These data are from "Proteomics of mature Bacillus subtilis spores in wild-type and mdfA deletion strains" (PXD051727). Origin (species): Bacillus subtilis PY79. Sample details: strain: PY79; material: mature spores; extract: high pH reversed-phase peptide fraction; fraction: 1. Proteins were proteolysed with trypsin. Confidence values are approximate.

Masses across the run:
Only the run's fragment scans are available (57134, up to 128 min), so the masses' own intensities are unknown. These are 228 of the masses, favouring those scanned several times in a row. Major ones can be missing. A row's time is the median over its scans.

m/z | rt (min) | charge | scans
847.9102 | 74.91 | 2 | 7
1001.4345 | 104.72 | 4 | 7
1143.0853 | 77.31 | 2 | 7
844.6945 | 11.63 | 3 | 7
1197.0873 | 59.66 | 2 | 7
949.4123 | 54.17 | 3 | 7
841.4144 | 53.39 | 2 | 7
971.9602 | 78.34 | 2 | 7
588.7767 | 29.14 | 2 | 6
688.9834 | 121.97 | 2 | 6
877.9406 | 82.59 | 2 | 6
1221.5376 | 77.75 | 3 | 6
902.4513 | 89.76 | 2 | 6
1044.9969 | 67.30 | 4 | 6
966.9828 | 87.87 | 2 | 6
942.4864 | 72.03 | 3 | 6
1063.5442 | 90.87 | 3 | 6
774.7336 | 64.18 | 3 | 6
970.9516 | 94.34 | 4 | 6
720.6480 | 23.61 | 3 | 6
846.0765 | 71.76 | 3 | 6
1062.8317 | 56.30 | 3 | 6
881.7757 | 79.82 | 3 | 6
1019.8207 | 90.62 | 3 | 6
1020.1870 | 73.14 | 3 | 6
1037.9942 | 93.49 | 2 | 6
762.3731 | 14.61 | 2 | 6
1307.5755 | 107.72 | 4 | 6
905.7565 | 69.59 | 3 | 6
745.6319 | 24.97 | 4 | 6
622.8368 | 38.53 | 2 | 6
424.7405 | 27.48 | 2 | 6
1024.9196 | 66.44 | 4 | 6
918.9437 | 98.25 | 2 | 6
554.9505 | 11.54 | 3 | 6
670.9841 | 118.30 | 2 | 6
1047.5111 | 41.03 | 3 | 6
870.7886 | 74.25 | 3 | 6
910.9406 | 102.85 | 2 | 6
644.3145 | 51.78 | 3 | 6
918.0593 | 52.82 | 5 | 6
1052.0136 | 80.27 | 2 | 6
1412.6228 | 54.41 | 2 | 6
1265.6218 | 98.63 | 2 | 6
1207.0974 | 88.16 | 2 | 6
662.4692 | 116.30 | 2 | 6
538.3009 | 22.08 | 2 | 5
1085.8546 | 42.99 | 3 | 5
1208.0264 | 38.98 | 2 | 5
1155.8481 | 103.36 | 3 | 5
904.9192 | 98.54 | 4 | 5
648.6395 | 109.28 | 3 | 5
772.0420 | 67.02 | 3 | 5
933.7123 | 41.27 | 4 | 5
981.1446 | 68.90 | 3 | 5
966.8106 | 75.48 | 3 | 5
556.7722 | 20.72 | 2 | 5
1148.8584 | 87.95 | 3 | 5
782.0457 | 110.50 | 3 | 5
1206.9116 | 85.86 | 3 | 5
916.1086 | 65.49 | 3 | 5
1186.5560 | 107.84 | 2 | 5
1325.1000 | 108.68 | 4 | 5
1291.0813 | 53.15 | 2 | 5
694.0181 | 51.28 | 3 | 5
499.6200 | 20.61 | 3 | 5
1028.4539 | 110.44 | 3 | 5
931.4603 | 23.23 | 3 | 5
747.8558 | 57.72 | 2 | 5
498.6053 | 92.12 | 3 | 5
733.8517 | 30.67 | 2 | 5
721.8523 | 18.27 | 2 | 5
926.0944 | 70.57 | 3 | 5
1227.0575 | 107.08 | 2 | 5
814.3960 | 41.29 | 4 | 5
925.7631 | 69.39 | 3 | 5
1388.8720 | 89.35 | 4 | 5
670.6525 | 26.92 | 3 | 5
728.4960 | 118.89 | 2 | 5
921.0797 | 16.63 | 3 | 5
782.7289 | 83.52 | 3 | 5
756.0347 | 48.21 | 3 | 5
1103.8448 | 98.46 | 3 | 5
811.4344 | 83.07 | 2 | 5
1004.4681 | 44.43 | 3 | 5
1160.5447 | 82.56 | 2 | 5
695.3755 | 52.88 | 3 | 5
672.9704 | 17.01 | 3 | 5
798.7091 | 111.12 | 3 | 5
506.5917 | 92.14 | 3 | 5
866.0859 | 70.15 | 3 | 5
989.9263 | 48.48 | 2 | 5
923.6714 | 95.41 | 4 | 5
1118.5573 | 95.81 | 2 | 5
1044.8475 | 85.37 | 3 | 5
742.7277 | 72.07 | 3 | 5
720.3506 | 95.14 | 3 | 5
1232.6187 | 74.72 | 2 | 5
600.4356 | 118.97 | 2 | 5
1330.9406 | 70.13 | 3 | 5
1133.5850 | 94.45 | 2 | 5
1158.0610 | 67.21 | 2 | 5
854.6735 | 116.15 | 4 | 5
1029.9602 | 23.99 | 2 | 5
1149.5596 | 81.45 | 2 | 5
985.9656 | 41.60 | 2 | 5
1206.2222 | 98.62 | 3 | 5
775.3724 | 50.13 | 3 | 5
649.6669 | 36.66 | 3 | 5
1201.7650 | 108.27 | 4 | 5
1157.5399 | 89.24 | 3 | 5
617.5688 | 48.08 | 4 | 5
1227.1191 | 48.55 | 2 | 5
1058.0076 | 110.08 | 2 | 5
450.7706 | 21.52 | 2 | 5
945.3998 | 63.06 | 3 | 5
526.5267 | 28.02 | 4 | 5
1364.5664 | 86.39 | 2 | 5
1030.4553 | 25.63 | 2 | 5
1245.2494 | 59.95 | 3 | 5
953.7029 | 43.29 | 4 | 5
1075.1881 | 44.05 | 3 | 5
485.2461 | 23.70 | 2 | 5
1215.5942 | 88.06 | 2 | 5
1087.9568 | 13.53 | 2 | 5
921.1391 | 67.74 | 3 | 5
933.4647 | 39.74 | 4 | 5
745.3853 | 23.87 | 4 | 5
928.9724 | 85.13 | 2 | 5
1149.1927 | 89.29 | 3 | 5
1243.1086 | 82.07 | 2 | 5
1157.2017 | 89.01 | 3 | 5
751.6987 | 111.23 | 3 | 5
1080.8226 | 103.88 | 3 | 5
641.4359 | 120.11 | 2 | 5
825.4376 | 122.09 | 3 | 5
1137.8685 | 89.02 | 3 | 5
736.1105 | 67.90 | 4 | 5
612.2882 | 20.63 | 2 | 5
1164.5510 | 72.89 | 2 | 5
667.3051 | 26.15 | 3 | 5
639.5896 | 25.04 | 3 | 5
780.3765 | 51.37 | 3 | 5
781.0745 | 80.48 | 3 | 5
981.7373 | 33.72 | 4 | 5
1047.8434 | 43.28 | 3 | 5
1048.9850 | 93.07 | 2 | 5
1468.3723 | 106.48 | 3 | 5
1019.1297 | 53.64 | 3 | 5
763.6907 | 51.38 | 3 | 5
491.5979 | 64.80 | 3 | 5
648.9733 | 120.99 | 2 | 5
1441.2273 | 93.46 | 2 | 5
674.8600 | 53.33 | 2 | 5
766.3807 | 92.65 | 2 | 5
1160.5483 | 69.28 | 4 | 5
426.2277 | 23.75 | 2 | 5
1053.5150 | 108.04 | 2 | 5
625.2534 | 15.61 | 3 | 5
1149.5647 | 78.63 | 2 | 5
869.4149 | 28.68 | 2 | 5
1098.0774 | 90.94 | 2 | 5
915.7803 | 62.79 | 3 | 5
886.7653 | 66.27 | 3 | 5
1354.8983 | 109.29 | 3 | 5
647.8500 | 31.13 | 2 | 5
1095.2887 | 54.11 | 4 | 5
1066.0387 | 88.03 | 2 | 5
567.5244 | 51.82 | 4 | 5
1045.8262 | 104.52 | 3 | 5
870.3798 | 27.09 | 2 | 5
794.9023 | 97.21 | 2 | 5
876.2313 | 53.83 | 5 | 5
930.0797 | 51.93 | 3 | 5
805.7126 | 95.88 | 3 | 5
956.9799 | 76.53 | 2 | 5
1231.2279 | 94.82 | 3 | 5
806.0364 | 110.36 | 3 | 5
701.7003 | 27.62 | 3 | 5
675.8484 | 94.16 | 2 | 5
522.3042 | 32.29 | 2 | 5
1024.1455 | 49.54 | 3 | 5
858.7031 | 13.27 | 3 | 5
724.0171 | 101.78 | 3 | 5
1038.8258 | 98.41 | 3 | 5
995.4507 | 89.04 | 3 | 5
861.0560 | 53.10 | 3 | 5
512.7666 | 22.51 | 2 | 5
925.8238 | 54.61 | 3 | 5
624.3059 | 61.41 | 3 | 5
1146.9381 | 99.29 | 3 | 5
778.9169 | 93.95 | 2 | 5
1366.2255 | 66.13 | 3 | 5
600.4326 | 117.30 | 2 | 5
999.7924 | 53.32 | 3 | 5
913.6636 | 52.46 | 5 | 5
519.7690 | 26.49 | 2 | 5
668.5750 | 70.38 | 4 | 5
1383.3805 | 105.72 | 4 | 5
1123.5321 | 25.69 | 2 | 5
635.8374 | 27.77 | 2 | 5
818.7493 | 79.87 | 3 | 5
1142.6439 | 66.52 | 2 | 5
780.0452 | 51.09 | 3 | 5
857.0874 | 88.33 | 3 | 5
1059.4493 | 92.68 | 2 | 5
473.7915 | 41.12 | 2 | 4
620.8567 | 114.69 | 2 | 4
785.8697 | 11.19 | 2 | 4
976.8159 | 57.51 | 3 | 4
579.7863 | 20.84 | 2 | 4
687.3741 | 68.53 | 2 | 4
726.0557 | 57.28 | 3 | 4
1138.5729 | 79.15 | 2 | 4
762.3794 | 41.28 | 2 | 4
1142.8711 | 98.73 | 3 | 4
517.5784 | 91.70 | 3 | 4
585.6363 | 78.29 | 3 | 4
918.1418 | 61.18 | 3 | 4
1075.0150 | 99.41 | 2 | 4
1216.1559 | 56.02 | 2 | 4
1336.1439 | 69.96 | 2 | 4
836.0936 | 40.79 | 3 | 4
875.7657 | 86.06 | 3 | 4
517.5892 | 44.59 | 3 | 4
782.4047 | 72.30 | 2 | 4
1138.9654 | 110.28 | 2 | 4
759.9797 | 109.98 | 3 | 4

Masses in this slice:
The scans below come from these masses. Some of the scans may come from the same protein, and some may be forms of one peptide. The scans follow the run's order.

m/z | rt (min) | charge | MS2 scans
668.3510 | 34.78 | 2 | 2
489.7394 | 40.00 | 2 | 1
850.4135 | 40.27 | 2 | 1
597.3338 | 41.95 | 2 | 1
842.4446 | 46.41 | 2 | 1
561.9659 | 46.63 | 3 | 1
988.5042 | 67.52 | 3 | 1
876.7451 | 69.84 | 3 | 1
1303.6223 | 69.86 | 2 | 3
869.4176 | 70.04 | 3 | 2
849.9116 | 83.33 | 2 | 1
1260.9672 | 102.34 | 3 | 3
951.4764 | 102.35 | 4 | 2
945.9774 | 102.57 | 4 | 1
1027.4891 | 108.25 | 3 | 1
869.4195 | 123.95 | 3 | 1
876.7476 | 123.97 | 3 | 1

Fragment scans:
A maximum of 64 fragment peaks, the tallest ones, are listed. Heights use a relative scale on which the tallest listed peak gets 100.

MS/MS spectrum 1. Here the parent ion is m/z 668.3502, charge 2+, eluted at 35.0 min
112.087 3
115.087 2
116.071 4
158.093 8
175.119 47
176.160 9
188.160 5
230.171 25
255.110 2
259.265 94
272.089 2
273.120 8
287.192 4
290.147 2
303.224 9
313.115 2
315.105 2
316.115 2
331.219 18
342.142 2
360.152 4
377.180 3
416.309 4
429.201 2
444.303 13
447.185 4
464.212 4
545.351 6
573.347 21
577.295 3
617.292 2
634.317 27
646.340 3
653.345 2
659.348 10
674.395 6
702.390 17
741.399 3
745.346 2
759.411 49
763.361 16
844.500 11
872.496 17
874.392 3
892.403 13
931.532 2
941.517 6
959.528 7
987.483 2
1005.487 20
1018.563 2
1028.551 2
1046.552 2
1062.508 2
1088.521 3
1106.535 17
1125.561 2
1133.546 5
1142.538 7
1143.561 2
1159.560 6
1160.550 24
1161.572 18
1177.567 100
Ion assignments:
b(5): 759.411
y(1): 175.119
y(6): 634.317
cleaved tag: 230.171
b(3): 573.347
y(9): 1005.487
b(1): 331.219
b(4): 702.390
b(6): 872.496
y(7): 763.361
b(2): 444.303
y(8): 892.403
a(6): 844.500
p-H2O^2: 659.348
a(1): 303.224
y(2)-NH3: 273.120
y(1)-NH3: 158.093
b(7): 959.528
a(4): 674.395
b(7)-H2O: 941.517
a(3): 545.351
y(3)-NH3: 360.152
y(4): 464.212
y(4)-NH3: 447.185
a(2): 416.309
Imm-R-NH3: 112.087
y(3): 377.180
b(5)-H2O: 741.399
y(8)-H2O: 874.392
y(5): 577.295
y(2): 290.147
y(7)-H2O: 745.346
b(8)-H2O: 1028.551
a(7): 931.532
int(EEG): 316.115
y(6)-NH3: 617.292
y(9)-H2O: 987.483
b(8): 1046.552
int(LEEG): 429.201
a(8): 1018.563
Likeliest peptide: (tmt)-TLEEGLSSDR
Assignment confidence: 99%
From: Homoserine dehydrogenase (hom, P19582)

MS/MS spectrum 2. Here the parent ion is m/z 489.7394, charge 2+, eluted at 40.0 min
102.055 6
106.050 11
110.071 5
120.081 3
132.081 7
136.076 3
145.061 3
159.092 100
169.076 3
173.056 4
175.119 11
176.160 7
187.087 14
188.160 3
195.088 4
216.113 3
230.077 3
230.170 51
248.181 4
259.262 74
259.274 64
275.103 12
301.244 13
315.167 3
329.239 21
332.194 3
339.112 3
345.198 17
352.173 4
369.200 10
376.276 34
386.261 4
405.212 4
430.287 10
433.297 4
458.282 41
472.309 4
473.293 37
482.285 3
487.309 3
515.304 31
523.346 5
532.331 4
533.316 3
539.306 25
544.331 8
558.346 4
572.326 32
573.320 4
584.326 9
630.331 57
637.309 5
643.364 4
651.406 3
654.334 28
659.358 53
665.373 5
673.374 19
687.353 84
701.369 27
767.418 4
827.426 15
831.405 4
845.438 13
Ion assignments:
Imm-W: 159.092
b(5): 687.353
b(4): 630.331
a(5): 659.358
cleaved tag: 230.170
b(2): 458.282
b(3): 515.304
b(1): 329.239
a(1): 301.244
y(1): 106.050
a(2): 430.287
Imm-E: 102.055
int(GN(deam)G): 230.077
a(3): 487.309
Likeliest peptide: (tmt)-VEGN(deam)GWS
Assignment confidence: 99%
From: Homoserine dehydrogenase (hom, P19582)

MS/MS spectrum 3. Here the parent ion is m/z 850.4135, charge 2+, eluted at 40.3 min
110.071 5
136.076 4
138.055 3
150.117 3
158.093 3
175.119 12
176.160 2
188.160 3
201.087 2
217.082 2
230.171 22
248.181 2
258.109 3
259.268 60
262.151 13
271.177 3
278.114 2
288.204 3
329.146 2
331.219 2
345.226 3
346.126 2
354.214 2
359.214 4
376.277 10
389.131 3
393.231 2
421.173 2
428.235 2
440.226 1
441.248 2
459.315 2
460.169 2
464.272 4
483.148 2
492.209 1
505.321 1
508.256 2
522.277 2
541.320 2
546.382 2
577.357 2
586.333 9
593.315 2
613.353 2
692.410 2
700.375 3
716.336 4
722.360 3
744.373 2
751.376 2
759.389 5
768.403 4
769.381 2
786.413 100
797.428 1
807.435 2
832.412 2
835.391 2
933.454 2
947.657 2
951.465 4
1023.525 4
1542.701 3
Ion assignments: none made
Likeliest peptide: no peptide assigned

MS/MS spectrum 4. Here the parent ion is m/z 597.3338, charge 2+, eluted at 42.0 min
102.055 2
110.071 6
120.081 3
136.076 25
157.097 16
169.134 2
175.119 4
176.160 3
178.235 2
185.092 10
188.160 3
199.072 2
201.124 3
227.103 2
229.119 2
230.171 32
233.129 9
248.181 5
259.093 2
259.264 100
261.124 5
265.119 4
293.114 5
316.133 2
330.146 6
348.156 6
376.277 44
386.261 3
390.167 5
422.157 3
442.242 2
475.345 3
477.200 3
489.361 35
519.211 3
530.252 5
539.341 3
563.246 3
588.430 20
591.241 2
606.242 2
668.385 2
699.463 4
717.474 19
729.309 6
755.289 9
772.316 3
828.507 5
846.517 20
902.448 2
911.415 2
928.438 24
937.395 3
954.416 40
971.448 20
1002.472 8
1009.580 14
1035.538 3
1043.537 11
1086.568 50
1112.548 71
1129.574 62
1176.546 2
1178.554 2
Ion assignments:
y(1): 376.277
y(2): 489.361
cleaved tag: 230.171
Imm-Y: 136.076
y(5): 846.517
y(3): 588.430
y(4): 717.474
a(2): 157.097
y(6): 1009.580
b(2): 185.092
b(3)-H2O: 330.146
b(3): 348.156
int(PYE): 390.167
y(5)-H2O: 828.507
y(4)-H2O: 699.463
int(PYEE): 519.211
b(4): 477.200
int(YEE): 422.157
Imm-E: 102.055
b(5): 606.242
Likeliest peptide: SPYEEVLK(tmt)
Assignment confidence: 99%
From: Homoserine dehydrogenase (hom, P19582)

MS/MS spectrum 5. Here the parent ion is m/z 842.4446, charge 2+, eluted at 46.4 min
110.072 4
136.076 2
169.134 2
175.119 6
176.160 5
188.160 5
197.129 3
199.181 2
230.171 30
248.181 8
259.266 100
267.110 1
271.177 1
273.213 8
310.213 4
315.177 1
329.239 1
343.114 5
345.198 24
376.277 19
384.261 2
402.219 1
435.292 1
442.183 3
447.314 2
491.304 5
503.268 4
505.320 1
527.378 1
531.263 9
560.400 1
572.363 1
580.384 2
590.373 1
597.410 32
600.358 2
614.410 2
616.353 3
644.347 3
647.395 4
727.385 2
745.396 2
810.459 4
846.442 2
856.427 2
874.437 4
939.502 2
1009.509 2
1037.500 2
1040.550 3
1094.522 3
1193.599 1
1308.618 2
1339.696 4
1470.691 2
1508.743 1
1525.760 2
Ion assignments:
cleaved tag: 230.171
b(1): 345.198
y(1): 376.277
b(3): 531.263
y(2): 491.304
y(5): 810.459
y(10): 1339.696
b(6): 874.437
a(3): 503.268
y(4): 647.395
a(4): 616.353
b(4): 644.347
y(7): 1040.550
b(8): 1094.522
a(7): 1009.509
b(5): 745.396
Imm-Y: 136.076
a(6): 846.442
b(7): 1037.500
y(6): 939.502
b(10): 1308.618
b(5)-H2O: 727.385
b(6)-H2O: 856.427
y(3): 590.373
b(2): 402.219
b(9): 1193.599
y(3)-H2O: 572.363
Likeliest peptide: (tmt)-N(deam)GEITEYGVDK(tmt)
Assignment confidence: 99%
From: Stage V sporulation protein AE (spoVAEA, P40870)

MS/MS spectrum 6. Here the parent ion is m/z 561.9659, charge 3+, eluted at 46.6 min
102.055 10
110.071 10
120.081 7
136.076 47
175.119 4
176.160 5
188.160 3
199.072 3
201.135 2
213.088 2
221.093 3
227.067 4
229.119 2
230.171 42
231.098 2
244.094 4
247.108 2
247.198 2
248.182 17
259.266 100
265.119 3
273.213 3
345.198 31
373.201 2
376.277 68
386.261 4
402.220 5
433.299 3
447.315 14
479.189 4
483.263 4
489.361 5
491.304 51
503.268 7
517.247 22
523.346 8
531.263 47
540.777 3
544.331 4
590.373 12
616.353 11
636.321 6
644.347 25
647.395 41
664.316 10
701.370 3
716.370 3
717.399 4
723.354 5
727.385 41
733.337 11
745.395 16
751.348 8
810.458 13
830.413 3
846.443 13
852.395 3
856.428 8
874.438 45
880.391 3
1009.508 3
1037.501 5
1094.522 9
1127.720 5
Same neutral mass as scan 5, at another charge and at about the same time. Shared peaks include that scan's b(6), b(7), b(8), y(1), y(2), y(3), y(4) and y(5).
Ion assignments:
y(1): 376.277
y(2): 491.304
Imm-Y: 136.076
b(3): 531.263
b(6): 874.438
cleaved tag: 230.171
b(5)-H2O: 727.385
y(4): 647.395
b(1): 345.198
b(4): 644.347
b(5): 745.395
a(6): 846.443
y(5): 810.458
y(3): 590.373
a(4): 616.353
Imm-E: 102.055
b(8): 1094.522
b(6)-H2O: 856.428
a(3): 503.268
b(7): 1037.501
b(2): 402.220
a(5): 717.399
a(7): 1009.508
int(YG): 221.093
int(TE-H2O): 213.088
int(TE): 231.098
Likeliest peptide: (tmt)-N(deam)GEITEYGVDK(tmt)
Assignment confidence: 99%
From: Stage V sporulation protein AE (spoVAEA, P40870)

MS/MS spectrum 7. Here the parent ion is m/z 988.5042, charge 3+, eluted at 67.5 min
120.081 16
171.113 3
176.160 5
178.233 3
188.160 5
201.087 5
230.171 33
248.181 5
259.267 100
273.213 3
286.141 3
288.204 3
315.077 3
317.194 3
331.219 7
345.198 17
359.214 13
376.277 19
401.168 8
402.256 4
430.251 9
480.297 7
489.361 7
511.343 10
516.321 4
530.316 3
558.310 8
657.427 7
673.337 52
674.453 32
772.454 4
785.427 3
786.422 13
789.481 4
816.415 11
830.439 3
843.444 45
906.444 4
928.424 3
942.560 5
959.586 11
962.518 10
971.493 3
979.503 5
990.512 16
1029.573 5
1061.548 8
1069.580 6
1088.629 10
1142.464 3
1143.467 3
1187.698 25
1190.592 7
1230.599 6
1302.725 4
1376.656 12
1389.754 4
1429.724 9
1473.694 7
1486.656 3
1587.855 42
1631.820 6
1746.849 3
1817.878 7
Ion assignments:
b(4): 673.337
b(6): 843.444
y(13): 1587.855
cleaved tag: 230.171
y(4): 674.453
y(9): 1187.698
y(1): 376.277
b(7): 990.512
Imm-F: 120.081
b(1): 359.214
b(5): 786.422
b(11): 1376.656
y(7): 959.586
y(8): 1088.629
a(7): 962.518
b(2): 430.251
b(8): 1061.548
b(3): 558.310
int(DPTS): 401.168
y(7)^2: 480.297
y(4)-NH3: 657.427
a(1): 331.219
b(9): 1190.592
int(AE): 201.087
y(7)-NH3: 942.560
y(5)-NH3: 772.454
y(5): 789.481
y(11): 1389.754
y(10): 1302.725
a(2): 402.256
int(DLG): 286.141
y(13)-H2O^2: 785.427
a(3): 530.316
int(LG): 171.113
Likeliest peptide: (tmt)-EAQDLGFAEADPTSDVEGLDAARK(tmt)
Assignment confidence: 99%
From: Homoserine dehydrogenase (hom, P19582)

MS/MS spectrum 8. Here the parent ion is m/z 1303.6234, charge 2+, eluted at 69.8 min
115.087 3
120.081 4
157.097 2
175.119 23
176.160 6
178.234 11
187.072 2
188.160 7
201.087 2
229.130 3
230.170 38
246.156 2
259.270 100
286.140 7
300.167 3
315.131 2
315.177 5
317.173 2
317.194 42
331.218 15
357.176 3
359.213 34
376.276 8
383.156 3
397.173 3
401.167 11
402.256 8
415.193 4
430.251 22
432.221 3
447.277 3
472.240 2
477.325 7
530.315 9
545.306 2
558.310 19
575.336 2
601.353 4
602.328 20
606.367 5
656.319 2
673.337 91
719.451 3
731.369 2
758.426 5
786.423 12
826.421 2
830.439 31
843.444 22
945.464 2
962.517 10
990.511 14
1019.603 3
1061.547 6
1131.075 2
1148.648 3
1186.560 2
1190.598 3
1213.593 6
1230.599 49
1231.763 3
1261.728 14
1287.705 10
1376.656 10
Compared with scan 7, this peptide measures about 357.26 Da lighter. The peaks in common include that scan's b(3), b(4), b(5), b(6), b(7), b(8), b(9) and b(11). Moved by the same mass: that scan's y(4) to 317.194 (y(3) here), y(5) to 432.221 (y(4) here), y(7) to 602.328 (y(6) here), y(8) to 731.369 (y(7) here), y(9) to 830.439 (y(8) here).
Ion assignments:
b(4): 673.337
y(12): 1230.599
y(3): 317.194
cleaved tag: 230.170
b(1): 359.213
y(8): 830.439
y(1): 175.119
b(2): 430.251
b(6): 843.444
y(6): 602.328
b(3): 558.310
a(1): 331.218
b(7): 990.511
b(5): 786.423
int(DPTS): 401.167
a(7): 962.517
b(11): 1376.656
a(3): 530.315
a(2): 402.256
int(DLG): 286.140
b(8): 1061.547
a(5): 758.426
y(4)-NH3: 415.193
Imm-F: 120.081
y(2)-NH3: 229.130
b(9): 1190.598
y(4): 432.221
y(3)-NH3: 300.167
int(QDL): 357.176
y(2): 246.156
int(AE): 201.087
y(5): 545.306
y(7): 731.369
y(9): 945.464
int(AQD): 315.131
int(AD): 187.072
b(6)-NH3: 826.421
Likeliest peptide: (tmt)-EAQDLGFAEADPTSDVEGLDAAR
Assignment confidence: 99%
From: Homoserine dehydrogenase (hom, P19582)

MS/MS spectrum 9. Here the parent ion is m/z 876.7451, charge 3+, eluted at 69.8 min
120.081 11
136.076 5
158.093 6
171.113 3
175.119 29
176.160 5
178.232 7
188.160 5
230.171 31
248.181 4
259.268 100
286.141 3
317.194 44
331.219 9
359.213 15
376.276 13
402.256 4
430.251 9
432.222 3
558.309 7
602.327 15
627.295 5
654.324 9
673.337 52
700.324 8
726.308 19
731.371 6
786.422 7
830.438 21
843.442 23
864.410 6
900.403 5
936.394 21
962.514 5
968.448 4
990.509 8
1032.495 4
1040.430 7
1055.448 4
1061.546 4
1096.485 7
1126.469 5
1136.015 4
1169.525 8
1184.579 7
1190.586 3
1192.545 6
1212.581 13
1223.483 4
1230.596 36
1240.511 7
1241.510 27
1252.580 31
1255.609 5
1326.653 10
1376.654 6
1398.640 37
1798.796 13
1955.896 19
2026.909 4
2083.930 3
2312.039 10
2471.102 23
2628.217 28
Relative to scan 8, the neutral mass is about 21.98 Da heavier. Shared peaks include that scan's b(8), y(1), y(3), y(4), y(6), y(7), y(8) and y(12). Shifted by that mass: that scan's b(9) to 1212.581, b(11) to 1398.640.
Ion assignments:
b(4): 673.337
y(3): 317.194
b(11): 1398.640
y(12): 1230.596
cleaved tag: 230.171
y(1): 175.119
p: 2628.217
b(6): 843.442
y(8): 830.438
y(19): 1955.896
y(6): 602.327
b(1): 359.213
b(9): 1212.581
b(15): 1798.796
Imm-F: 120.081
b(20): 2312.039
a(1): 331.219
b(2): 430.251
y(14)-NH3^2: 700.324
b(7): 990.509
a(9): 1184.579
b(3): 558.309
b(5): 786.422
y(1)-NH3: 158.093
y(7): 731.371
a(7): 962.514
y(10): 1032.495
b(17): 2026.909
a(2): 402.256
b(8): 1061.546
int(DLG): 286.141
b(18): 2083.930
int(LG): 171.113
y(4): 432.222
Likeliest peptide: (tmt)-EAQDLGFAEADPTSDVEGLDAAR + a sodium ion in place of a proton (+21.982 Da) (site open)
Assignment confidence: 90%
From: Homoserine dehydrogenase (hom, P19582)

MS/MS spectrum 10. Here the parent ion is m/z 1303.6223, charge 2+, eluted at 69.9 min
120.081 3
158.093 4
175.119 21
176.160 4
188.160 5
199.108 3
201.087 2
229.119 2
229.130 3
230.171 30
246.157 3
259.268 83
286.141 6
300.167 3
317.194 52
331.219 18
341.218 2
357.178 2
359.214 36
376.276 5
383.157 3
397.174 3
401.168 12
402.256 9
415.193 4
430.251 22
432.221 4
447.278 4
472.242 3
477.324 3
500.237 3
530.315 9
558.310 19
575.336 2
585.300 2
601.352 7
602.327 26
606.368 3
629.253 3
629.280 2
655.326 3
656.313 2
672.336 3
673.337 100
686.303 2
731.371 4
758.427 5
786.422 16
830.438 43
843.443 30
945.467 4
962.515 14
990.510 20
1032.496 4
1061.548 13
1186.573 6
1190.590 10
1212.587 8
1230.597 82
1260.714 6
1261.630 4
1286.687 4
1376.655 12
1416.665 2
The same precursor as scan 8 and at about the same time. Recurring here: scan 8's y(2), y(3), y(4), y(6), y(7), y(8), y(9) and y(12).
Ion assignments:
b(4): 673.337
y(12): 1230.597
y(3): 317.194
y(8): 830.438
b(1): 359.214
cleaved tag: 230.171
b(6): 843.443
y(6): 602.327
b(2): 430.251
y(1): 175.119
b(7): 990.510
b(3): 558.310
a(1): 331.219
b(5): 786.422
a(7): 962.515
b(8): 1061.548
b(11): 1376.655
int(DPTS): 401.168
b(9): 1190.590
a(2): 402.256
a(3): 530.315
y(12)-H2O: 1212.587
int(DLG): 286.141
a(5): 758.427
y(1)-NH3: 158.093
y(7): 731.371
b(10): 1261.630
y(9): 945.467
y(10): 1032.496
y(4)-NH3: 415.193
y(4): 432.221
y(2)-NH3: 229.130
y(2): 246.157
b(4)-H2O: 655.326
y(3)-NH3: 300.167
int(PT): 199.108
Imm-F: 120.081
int(PTSDV): 500.237
b(4)-NH3: 656.313
int(QDL): 357.178
y(14): 1416.665
y(6)-NH3: 585.300
int(AE): 201.087
int(PTSDVE): 629.280
int(DL): 229.119
Likeliest peptide: (tmt)-EAQDLGFAEADPTSDVEGLDAAR
Assignment confidence: 99%
From: Homoserine dehydrogenase (hom, P19582)

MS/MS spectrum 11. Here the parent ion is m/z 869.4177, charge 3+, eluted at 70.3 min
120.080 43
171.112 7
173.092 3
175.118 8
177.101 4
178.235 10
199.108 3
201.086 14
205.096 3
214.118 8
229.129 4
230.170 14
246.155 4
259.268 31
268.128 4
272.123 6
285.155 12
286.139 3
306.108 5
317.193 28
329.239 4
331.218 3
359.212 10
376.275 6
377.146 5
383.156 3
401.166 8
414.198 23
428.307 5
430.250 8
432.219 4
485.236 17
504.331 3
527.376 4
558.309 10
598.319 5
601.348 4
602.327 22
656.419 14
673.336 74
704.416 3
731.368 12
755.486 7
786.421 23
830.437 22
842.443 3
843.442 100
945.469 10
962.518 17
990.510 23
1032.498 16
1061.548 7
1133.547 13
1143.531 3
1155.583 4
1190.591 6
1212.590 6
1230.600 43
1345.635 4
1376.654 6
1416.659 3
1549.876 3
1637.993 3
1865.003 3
Same neutral mass as scan 8, at another charge and at about the same time. Recurring here: scan 8's y(2), y(3), y(4), y(6), y(7), y(8), y(9) and y(12).
Ion assignments:
b(6): 843.442
b(4): 673.336
y(12): 1230.600
Imm-F: 120.080
y(3): 317.193
int(QDLG): 414.198
b(7): 990.510
b(5): 786.421
y(8): 830.437
y(6): 602.327
a(7): 962.518
y(10): 1032.498
cleaved tag: 230.170
int(AE): 201.086
y(11): 1133.547
y(7): 731.368
b(3): 558.309
y(9): 945.469
b(1): 359.212
y(1): 175.118
int(DPTS): 401.166
b(2): 430.250
b(8): 1061.548
int(LG): 171.112
b(9): 1190.591
b(11): 1376.654
y(12)-H2O: 1212.590
int(AEA): 272.123
y(4): 432.219
y(2): 246.155
y(13): 1345.635
y(2)-NH3: 229.129
int(GF-CO): 177.101
int(AE-CO): 173.092
int(PT): 199.108
int(DLG): 286.139
a(1): 331.218
int(GF): 205.096
y(14): 1416.659
Likeliest peptide: (tmt)-EAQDLGFAEADPTSDVEGLDAAR
Assignment confidence: 99%
From: Homoserine dehydrogenase (hom, P19582)

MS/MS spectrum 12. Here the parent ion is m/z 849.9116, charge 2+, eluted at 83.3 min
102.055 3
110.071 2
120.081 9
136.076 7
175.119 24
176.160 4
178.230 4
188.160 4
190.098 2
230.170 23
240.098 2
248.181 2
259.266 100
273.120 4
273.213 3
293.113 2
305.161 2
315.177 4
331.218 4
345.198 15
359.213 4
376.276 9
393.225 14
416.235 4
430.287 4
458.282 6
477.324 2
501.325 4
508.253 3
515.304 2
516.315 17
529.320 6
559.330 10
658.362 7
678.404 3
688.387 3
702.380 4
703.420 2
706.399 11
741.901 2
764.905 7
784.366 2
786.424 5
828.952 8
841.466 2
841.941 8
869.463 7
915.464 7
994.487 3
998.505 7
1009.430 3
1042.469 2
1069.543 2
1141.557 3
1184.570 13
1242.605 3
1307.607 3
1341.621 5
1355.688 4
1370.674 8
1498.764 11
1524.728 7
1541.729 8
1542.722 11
Ion assignments:
y(1): 175.119
cleaved tag: 230.170
y(3): 393.225
Imm-F: 120.081
b(6): 915.464
b(4): 658.362
b(3): 529.320
b(5): 786.424
b(2): 416.235
a(1): 331.218
b(1): 359.213
a(3): 501.325
y(4): 508.253
Imm-E: 102.055
y(6): 784.366
y(2)-NH3: 305.161
Likeliest peptide: (tmt)-EGLEQEFEDAFR
Assignment confidence: 99%
From: Uncharacterized protein YczJ (yczJ, O31484)
Another precursor seems to contribute: (tmt)-DLTFYEADLLDR/2 at m/z 850.44, with b(2) 458.282, y(4) 516.315, b(3) 559.330, y(6) 702.380, b(4) 706.399, b(5) 869.463, y(8) 994.487, b(6) 998.505, b(7) 1069.543, y(9) 1141.557, b(8) 1184.570, y(10) 1242.605, y(11) 1355.688

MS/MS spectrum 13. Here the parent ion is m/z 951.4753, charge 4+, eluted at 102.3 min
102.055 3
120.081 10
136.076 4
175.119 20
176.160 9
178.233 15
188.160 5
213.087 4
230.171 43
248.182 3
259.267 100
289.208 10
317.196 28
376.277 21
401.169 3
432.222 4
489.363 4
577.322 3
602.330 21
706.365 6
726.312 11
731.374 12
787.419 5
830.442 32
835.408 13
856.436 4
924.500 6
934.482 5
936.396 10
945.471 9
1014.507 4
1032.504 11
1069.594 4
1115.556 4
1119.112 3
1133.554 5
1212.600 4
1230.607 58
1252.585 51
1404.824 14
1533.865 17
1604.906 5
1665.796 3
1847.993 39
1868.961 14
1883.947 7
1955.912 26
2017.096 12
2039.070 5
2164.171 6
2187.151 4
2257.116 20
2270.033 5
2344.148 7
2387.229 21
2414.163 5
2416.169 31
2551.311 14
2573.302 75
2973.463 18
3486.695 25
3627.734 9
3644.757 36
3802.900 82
Compared with scan 9, the neutral mass is about 1174.66 Da heavier. Shared peaks include scan 9's y(3), y(4), y(6), y(7), y(8), y(10), y(12) and y(19). Shifted by that mass: scan 9's b(1) to 1533.865 (b(9) here), b(2) to 1604.906 (b(10) here), b(4) to 1847.993 (b(12) here), b(9) to 2387.229 (b(17) here), b(11) to 2573.302 (b(19) here).
Ion assignments:
p: 3802.900
b(19): 2573.302
y(12): 1230.607
cleaved tag: 230.171
b(12): 1847.993
y(8): 830.442
y(3): 317.196
y(19): 1955.912
b(28): 3486.695
y(6): 602.330
b(17): 2387.229
y(1): 175.119
b(23): 2973.463
b(9): 1533.865
b(8): 1404.824
b(5): 835.408
y(7): 731.374
y(10): 1032.504
Imm-F: 120.081
a(1): 289.208
y(9): 945.471
b(4): 706.365
b(12)^2: 924.500
b(10): 1604.906
y(22): 2270.033
b(6): 934.482
y(11): 1133.554
Imm-Y: 136.076
y(12)-H2O: 1212.600
y(4): 432.222
int(DP): 213.087
Imm-E: 102.055
b(3): 577.322
int(DPTS): 401.169
Likeliest peptide: (tmt)-SPYEEVLK(tmt)EAQDLGFAEADPTSDVEGLDAAR with a sodium ion in place of a proton (+21.982 Da); the site is not settled
Assignment confidence: 90%
From: Homoserine dehydrogenase (hom, P19582)

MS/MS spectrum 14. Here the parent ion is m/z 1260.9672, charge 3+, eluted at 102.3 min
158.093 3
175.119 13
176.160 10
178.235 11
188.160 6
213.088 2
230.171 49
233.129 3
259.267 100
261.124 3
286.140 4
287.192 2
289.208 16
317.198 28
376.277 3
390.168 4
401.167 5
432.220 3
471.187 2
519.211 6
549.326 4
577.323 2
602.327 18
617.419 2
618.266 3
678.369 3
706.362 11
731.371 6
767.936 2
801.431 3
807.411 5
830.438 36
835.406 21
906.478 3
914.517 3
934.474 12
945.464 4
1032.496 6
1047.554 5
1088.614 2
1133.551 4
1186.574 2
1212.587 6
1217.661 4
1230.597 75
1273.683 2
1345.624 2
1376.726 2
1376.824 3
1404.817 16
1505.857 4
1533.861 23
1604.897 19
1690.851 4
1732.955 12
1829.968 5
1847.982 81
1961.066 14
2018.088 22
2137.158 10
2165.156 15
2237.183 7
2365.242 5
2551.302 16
Relative to scan 13, the neutral mass is about 21.99 Da lighter. Recurring here: that scan's y(4), y(6), y(7), y(8), y(9), y(10), y(11) and y(12). Moved by the same mass: that scan's b(17) to 2365.242, b(19) to 2551.302.
Ion assignments:
b(12): 1847.982
y(12): 1230.597
cleaved tag: 230.171
y(8): 830.438
b(9): 1533.861
b(14): 2018.088
b(5): 835.406
b(10): 1604.897
y(6): 602.327
b(8): 1404.817
a(1): 289.208
b(19): 2551.302
b(15): 2165.156
b(13): 1961.066
y(1): 175.119
b(11): 1732.955
b(6): 934.474
b(4): 706.362
a(15): 2137.158
y(10): 1032.496
y(7): 731.371
y(12)-H2O: 1212.587
int(PYEE): 519.211
b(7): 1047.554
b(17): 2365.242
b(12)-H2O: 1829.968
int(DPTS): 401.167
a(5): 807.411
y(9): 945.464
y(11): 1133.551
a(3): 549.326
int(DLG): 286.140
a(9): 1505.857
int(PYE): 390.168
a(6): 906.478
int(PY): 261.124
a(8): 1376.824
y(1)-NH3: 158.093
int(PY-CO): 233.129
a(4): 678.369
y(4): 432.220
b(3): 577.323
y(13): 1345.624
int(DP): 213.088
Likeliest peptide: (tmt)-SPYEEVLK(tmt)EAQDLGFAEADPTSDVEGLDAAR
Assignment confidence: 99%
From: Homoserine dehydrogenase (hom, P19582)

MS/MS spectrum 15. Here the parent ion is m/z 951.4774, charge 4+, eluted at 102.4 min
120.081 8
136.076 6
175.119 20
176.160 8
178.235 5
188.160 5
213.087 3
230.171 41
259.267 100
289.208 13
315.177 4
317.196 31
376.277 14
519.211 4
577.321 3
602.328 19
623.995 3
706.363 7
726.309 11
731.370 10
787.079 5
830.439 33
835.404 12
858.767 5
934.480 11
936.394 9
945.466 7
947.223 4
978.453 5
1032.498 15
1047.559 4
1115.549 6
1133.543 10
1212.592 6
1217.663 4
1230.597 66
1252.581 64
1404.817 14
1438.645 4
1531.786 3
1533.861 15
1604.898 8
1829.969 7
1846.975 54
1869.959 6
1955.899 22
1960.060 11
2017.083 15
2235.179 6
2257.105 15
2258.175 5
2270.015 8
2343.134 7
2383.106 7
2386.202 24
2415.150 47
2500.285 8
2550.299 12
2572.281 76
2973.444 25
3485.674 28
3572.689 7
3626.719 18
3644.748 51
The same precursor as scan 13 and at about the same time. Recurring here: that scan's y(7), y(8), y(9), y(10), y(11), y(12), y(19) and y(22).
Ion assignments:
y(12): 1230.597
cleaved tag: 230.171
y(8): 830.439
y(3): 317.196
b(23): 2973.444
y(19): 1955.899
y(1): 175.119
y(6): 602.328
y(10): 1032.498
b(9): 1533.861
b(8): 1404.817
a(1): 289.208
b(5): 835.404
b(6): 934.480
y(11): 1133.543
y(7): 731.370
y(22): 2270.015
Imm-F: 120.081
b(10): 1604.898
b(4): 706.363
y(9): 945.466
b(12)-H2O: 1829.969
y(12)-H2O: 1212.592
Imm-Y: 136.076
y(19)^2: 978.453
p-NH3^4: 947.223
b(7): 1047.559
int(PYEE): 519.211
b(3): 577.321
Likeliest peptide: (tmt)-SPYEEVLK(tmt)EAQDLGFAEADPTSDVEGLDAAR with a sodium ion in place of a proton (+21.982 Da); the site is not settled
Assignment confidence: 90%
From: Homoserine dehydrogenase (hom, P19582)

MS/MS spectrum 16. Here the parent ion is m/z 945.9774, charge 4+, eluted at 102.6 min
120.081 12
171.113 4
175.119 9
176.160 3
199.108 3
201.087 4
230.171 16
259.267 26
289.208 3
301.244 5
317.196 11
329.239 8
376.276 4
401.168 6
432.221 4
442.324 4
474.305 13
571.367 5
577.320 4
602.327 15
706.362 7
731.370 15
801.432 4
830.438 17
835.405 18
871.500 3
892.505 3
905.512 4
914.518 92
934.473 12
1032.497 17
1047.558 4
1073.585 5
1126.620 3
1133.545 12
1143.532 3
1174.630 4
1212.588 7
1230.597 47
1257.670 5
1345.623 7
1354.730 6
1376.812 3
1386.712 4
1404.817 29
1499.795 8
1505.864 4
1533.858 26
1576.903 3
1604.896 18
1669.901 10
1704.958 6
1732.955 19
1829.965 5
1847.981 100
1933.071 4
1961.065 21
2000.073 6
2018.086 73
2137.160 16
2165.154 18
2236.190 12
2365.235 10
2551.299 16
The same neutral mass as scan 14, at another charge and at about the same time. Shared peaks include scan 14's y(4), y(6), y(7), y(8), y(10), y(11), y(12) and y(13).
Ion assignments:
b(12): 1847.981
b(14): 2018.086
y(12): 1230.597
b(8): 1404.817
b(9): 1533.858
b(13): 1961.065
b(11): 1732.955
b(10): 1604.896
b(5): 835.405
b(15): 2165.154
y(8): 830.438
y(10): 1032.497
cleaved tag: 230.171
a(15): 2137.160
b(19): 2551.299
y(6): 602.327
y(7): 731.370
Imm-F: 120.081
y(11): 1133.545
b(6): 934.473
b(16): 2236.190
y(3): 317.196
b(17): 2365.235
y(1): 175.119
y(13): 1345.623
y(12)-H2O: 1212.588
b(4): 706.362
int(DPTS): 401.168
b(14)-H2O: 2000.073
a(11): 1704.958
b(12)-H2O: 1829.965
a(9): 1505.864
a(13): 1933.071
y(4): 432.221
int(LG): 171.113
b(7): 1047.558
int(EA): 201.087
b(3): 577.320
a(10): 1576.903
a(8): 1376.812
a(1): 289.208
int(PT): 199.108
Likeliest peptide: (tmt)-SPYEEVLK(tmt)EAQDLGFAEADPTSDVEGLDAAR
Assignment confidence: 99%
From: Homoserine dehydrogenase (hom, P19582)
Another precursor seems to contribute: (tmt)-VLEM(ox)TIEELDLSVR/2 at m/z 946.52, with b(2) 442.324, y(4) 474.305, b(3) 571.367, y(9) 1073.585, y(10) 1174.630

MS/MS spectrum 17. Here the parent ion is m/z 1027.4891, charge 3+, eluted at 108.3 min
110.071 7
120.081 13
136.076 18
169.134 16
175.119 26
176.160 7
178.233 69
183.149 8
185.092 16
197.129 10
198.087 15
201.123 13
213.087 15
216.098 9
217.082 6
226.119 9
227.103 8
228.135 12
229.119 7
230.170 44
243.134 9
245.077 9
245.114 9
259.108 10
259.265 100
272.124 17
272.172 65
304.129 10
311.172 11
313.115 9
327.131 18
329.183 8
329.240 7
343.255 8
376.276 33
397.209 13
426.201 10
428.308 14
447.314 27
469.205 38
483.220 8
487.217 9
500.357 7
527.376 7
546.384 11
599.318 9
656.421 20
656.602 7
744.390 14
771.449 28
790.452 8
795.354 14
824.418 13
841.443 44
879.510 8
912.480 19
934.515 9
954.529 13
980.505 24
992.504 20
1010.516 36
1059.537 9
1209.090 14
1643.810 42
Ion assignments: none made
Likeliest peptide: unidentified

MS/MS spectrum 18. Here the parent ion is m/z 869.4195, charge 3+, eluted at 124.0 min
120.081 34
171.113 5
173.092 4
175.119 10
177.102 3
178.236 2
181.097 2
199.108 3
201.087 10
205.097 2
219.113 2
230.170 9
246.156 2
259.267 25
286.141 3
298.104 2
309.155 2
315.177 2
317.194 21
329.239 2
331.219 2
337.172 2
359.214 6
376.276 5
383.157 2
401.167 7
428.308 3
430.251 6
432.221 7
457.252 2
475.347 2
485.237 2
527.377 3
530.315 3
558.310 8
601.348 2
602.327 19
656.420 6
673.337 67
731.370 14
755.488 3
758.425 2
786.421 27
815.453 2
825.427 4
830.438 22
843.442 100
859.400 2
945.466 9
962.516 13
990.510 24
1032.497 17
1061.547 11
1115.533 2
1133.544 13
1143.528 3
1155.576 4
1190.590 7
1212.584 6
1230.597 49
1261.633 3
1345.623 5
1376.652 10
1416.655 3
The same neutral mass as scan 8, at another charge, but 54 min later. The peaks in common include that scan's y(2), y(3), y(4), y(6), y(7), y(8), y(9) and y(12).
Ion assignments:
b(6): 843.442
b(4): 673.337
y(12): 1230.597
Imm-F: 120.081
b(5): 786.421
b(7): 990.510
y(8): 830.438
y(3): 317.194
y(6): 602.327
y(10): 1032.497
y(7): 731.370
y(11): 1133.544
a(7): 962.516
b(8): 1061.547
int(AE): 201.087
y(1): 175.119
b(11): 1376.652
cleaved tag: 230.170
y(9): 945.466
b(3): 558.310
int(DPTS): 401.167
b(9): 1190.590
y(4): 432.221
b(2): 430.251
y(12)-H2O: 1212.584
b(1): 359.214
y(13): 1345.623
int(LG): 171.113
int(AE-CO): 173.092
b(6)-H2O: 825.427
int(GF-CO): 177.102
int(PT): 199.108
b(10): 1261.633
int(DLG): 286.141
y(14): 1416.655
a(3): 530.315
a(5): 758.425
a(1): 331.219
y(11)-H2O: 1115.533
int(FA): 219.113
y(2): 246.156
int(GF): 205.097
int(PT-H2O): 181.097
Likeliest peptide: (tmt)-EAQDLGFAEADPTSDVEGLDAAR
Assignment confidence: 99%
From: Homoserine dehydrogenase (hom, P19582)

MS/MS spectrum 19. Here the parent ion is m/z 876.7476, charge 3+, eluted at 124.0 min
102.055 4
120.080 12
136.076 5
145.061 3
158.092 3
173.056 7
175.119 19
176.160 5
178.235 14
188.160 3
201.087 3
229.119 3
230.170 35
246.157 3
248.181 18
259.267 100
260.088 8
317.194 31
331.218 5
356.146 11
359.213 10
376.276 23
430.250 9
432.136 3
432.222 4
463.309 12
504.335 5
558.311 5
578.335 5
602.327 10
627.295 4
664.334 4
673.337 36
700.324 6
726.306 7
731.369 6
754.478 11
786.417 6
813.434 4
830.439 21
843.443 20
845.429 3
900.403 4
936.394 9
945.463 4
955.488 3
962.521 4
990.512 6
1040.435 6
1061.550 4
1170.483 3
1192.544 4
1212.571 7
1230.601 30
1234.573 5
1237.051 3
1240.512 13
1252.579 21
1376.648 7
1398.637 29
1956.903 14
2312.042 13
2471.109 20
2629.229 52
Same precursor as scan 9, but 54 min later. Shared peaks include that scan's b(20), y(1), y(3), y(4), y(6), y(7), y(8) and y(12).
Ion assignments:
b(4): 673.337
cleaved tag: 230.170
y(3): 317.194
y(12): 1230.601
b(11): 1398.637
y(8): 830.439
b(6): 843.443
y(1): 175.119
b(20): 2312.042
Imm-F: 120.080
y(6): 602.327
b(1): 359.213
b(2): 430.250
b(9): 1212.571
b(5): 786.417
b(7): 990.512
y(14)-NH3^2: 700.324
y(7): 731.369
b(3): 558.311
a(1): 331.218
y(4): 432.222
a(7): 962.521
Imm-E: 102.055
b(8): 1061.550
y(9): 945.463
y(2): 246.157
y(1)-NH3: 158.092
Likeliest peptide: (tmt)-EAQDLGFAEADPTSDVEGLDAAR plus a sodium ion in place of a proton (+21.982 Da), site not determined
Assignment confidence: 90%
From: Homoserine dehydrogenase (hom, P19582)

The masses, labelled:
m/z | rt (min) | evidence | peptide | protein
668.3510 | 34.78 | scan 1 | (tmt)-TLEEGLSSDR | hom
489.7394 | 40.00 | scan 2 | (tmt)-VEGN(deam)GWS | hom
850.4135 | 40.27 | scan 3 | unlabelled | -
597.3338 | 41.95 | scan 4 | SPYEEVLK(tmt) | hom
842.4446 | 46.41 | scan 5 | (tmt)-N(deam)GEITEYGVDK(tmt) | spoVAEA
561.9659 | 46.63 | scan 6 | (tmt)-N(deam)GEITEYGVDK(tmt) | spoVAEA
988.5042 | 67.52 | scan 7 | (tmt)-EAQDLGFAEADPTSDVEGLDAARK(tmt) | hom
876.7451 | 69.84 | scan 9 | (tmt)-EAQDLGFAEADPTSDVEGLDAAR plus a sodium ion in place of a proton (+21.982 Da), site not determined | hom
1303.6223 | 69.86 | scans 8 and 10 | (tmt)-EAQDLGFAEADPTSDVEGLDAAR | hom
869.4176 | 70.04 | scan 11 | (tmt)-EAQDLGFAEADPTSDVEGLDAAR | hom
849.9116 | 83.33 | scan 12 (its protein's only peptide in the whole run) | (tmt)-EGLEQEFEDAFR | yczJ (rests on one peptide)
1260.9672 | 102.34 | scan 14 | (tmt)-SPYEEVLK(tmt)EAQDLGFAEADPTSDVEGLDAAR | hom
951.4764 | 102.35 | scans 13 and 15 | (tmt)-SPYEEVLK(tmt)EAQDLGFAEADPTSDVEGLDAAR with a sodium ion in place of a proton (+21.982 Da); the site is not settled | hom
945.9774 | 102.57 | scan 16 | (tmt)-SPYEEVLK(tmt)EAQDLGFAEADPTSDVEGLDAAR | hom
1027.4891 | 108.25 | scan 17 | unlabelled | -
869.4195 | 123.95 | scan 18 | (tmt)-EAQDLGFAEADPTSDVEGLDAAR | hom
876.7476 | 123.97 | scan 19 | (tmt)-EAQDLGFAEADPTSDVEGLDAAR plus a sodium ion in place of a proton (+21.982 Da), site not determined | hom

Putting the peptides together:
- Scans 1, 2, 4, 7, 8, 9, 10, 11, 13, 14, 15, 16, 18 and 19: 6 peptides of Homoserine dehydrogenase (hom, P19582). These scans cover residues 141-150, 174-205 and 427-433 of its 433 residues.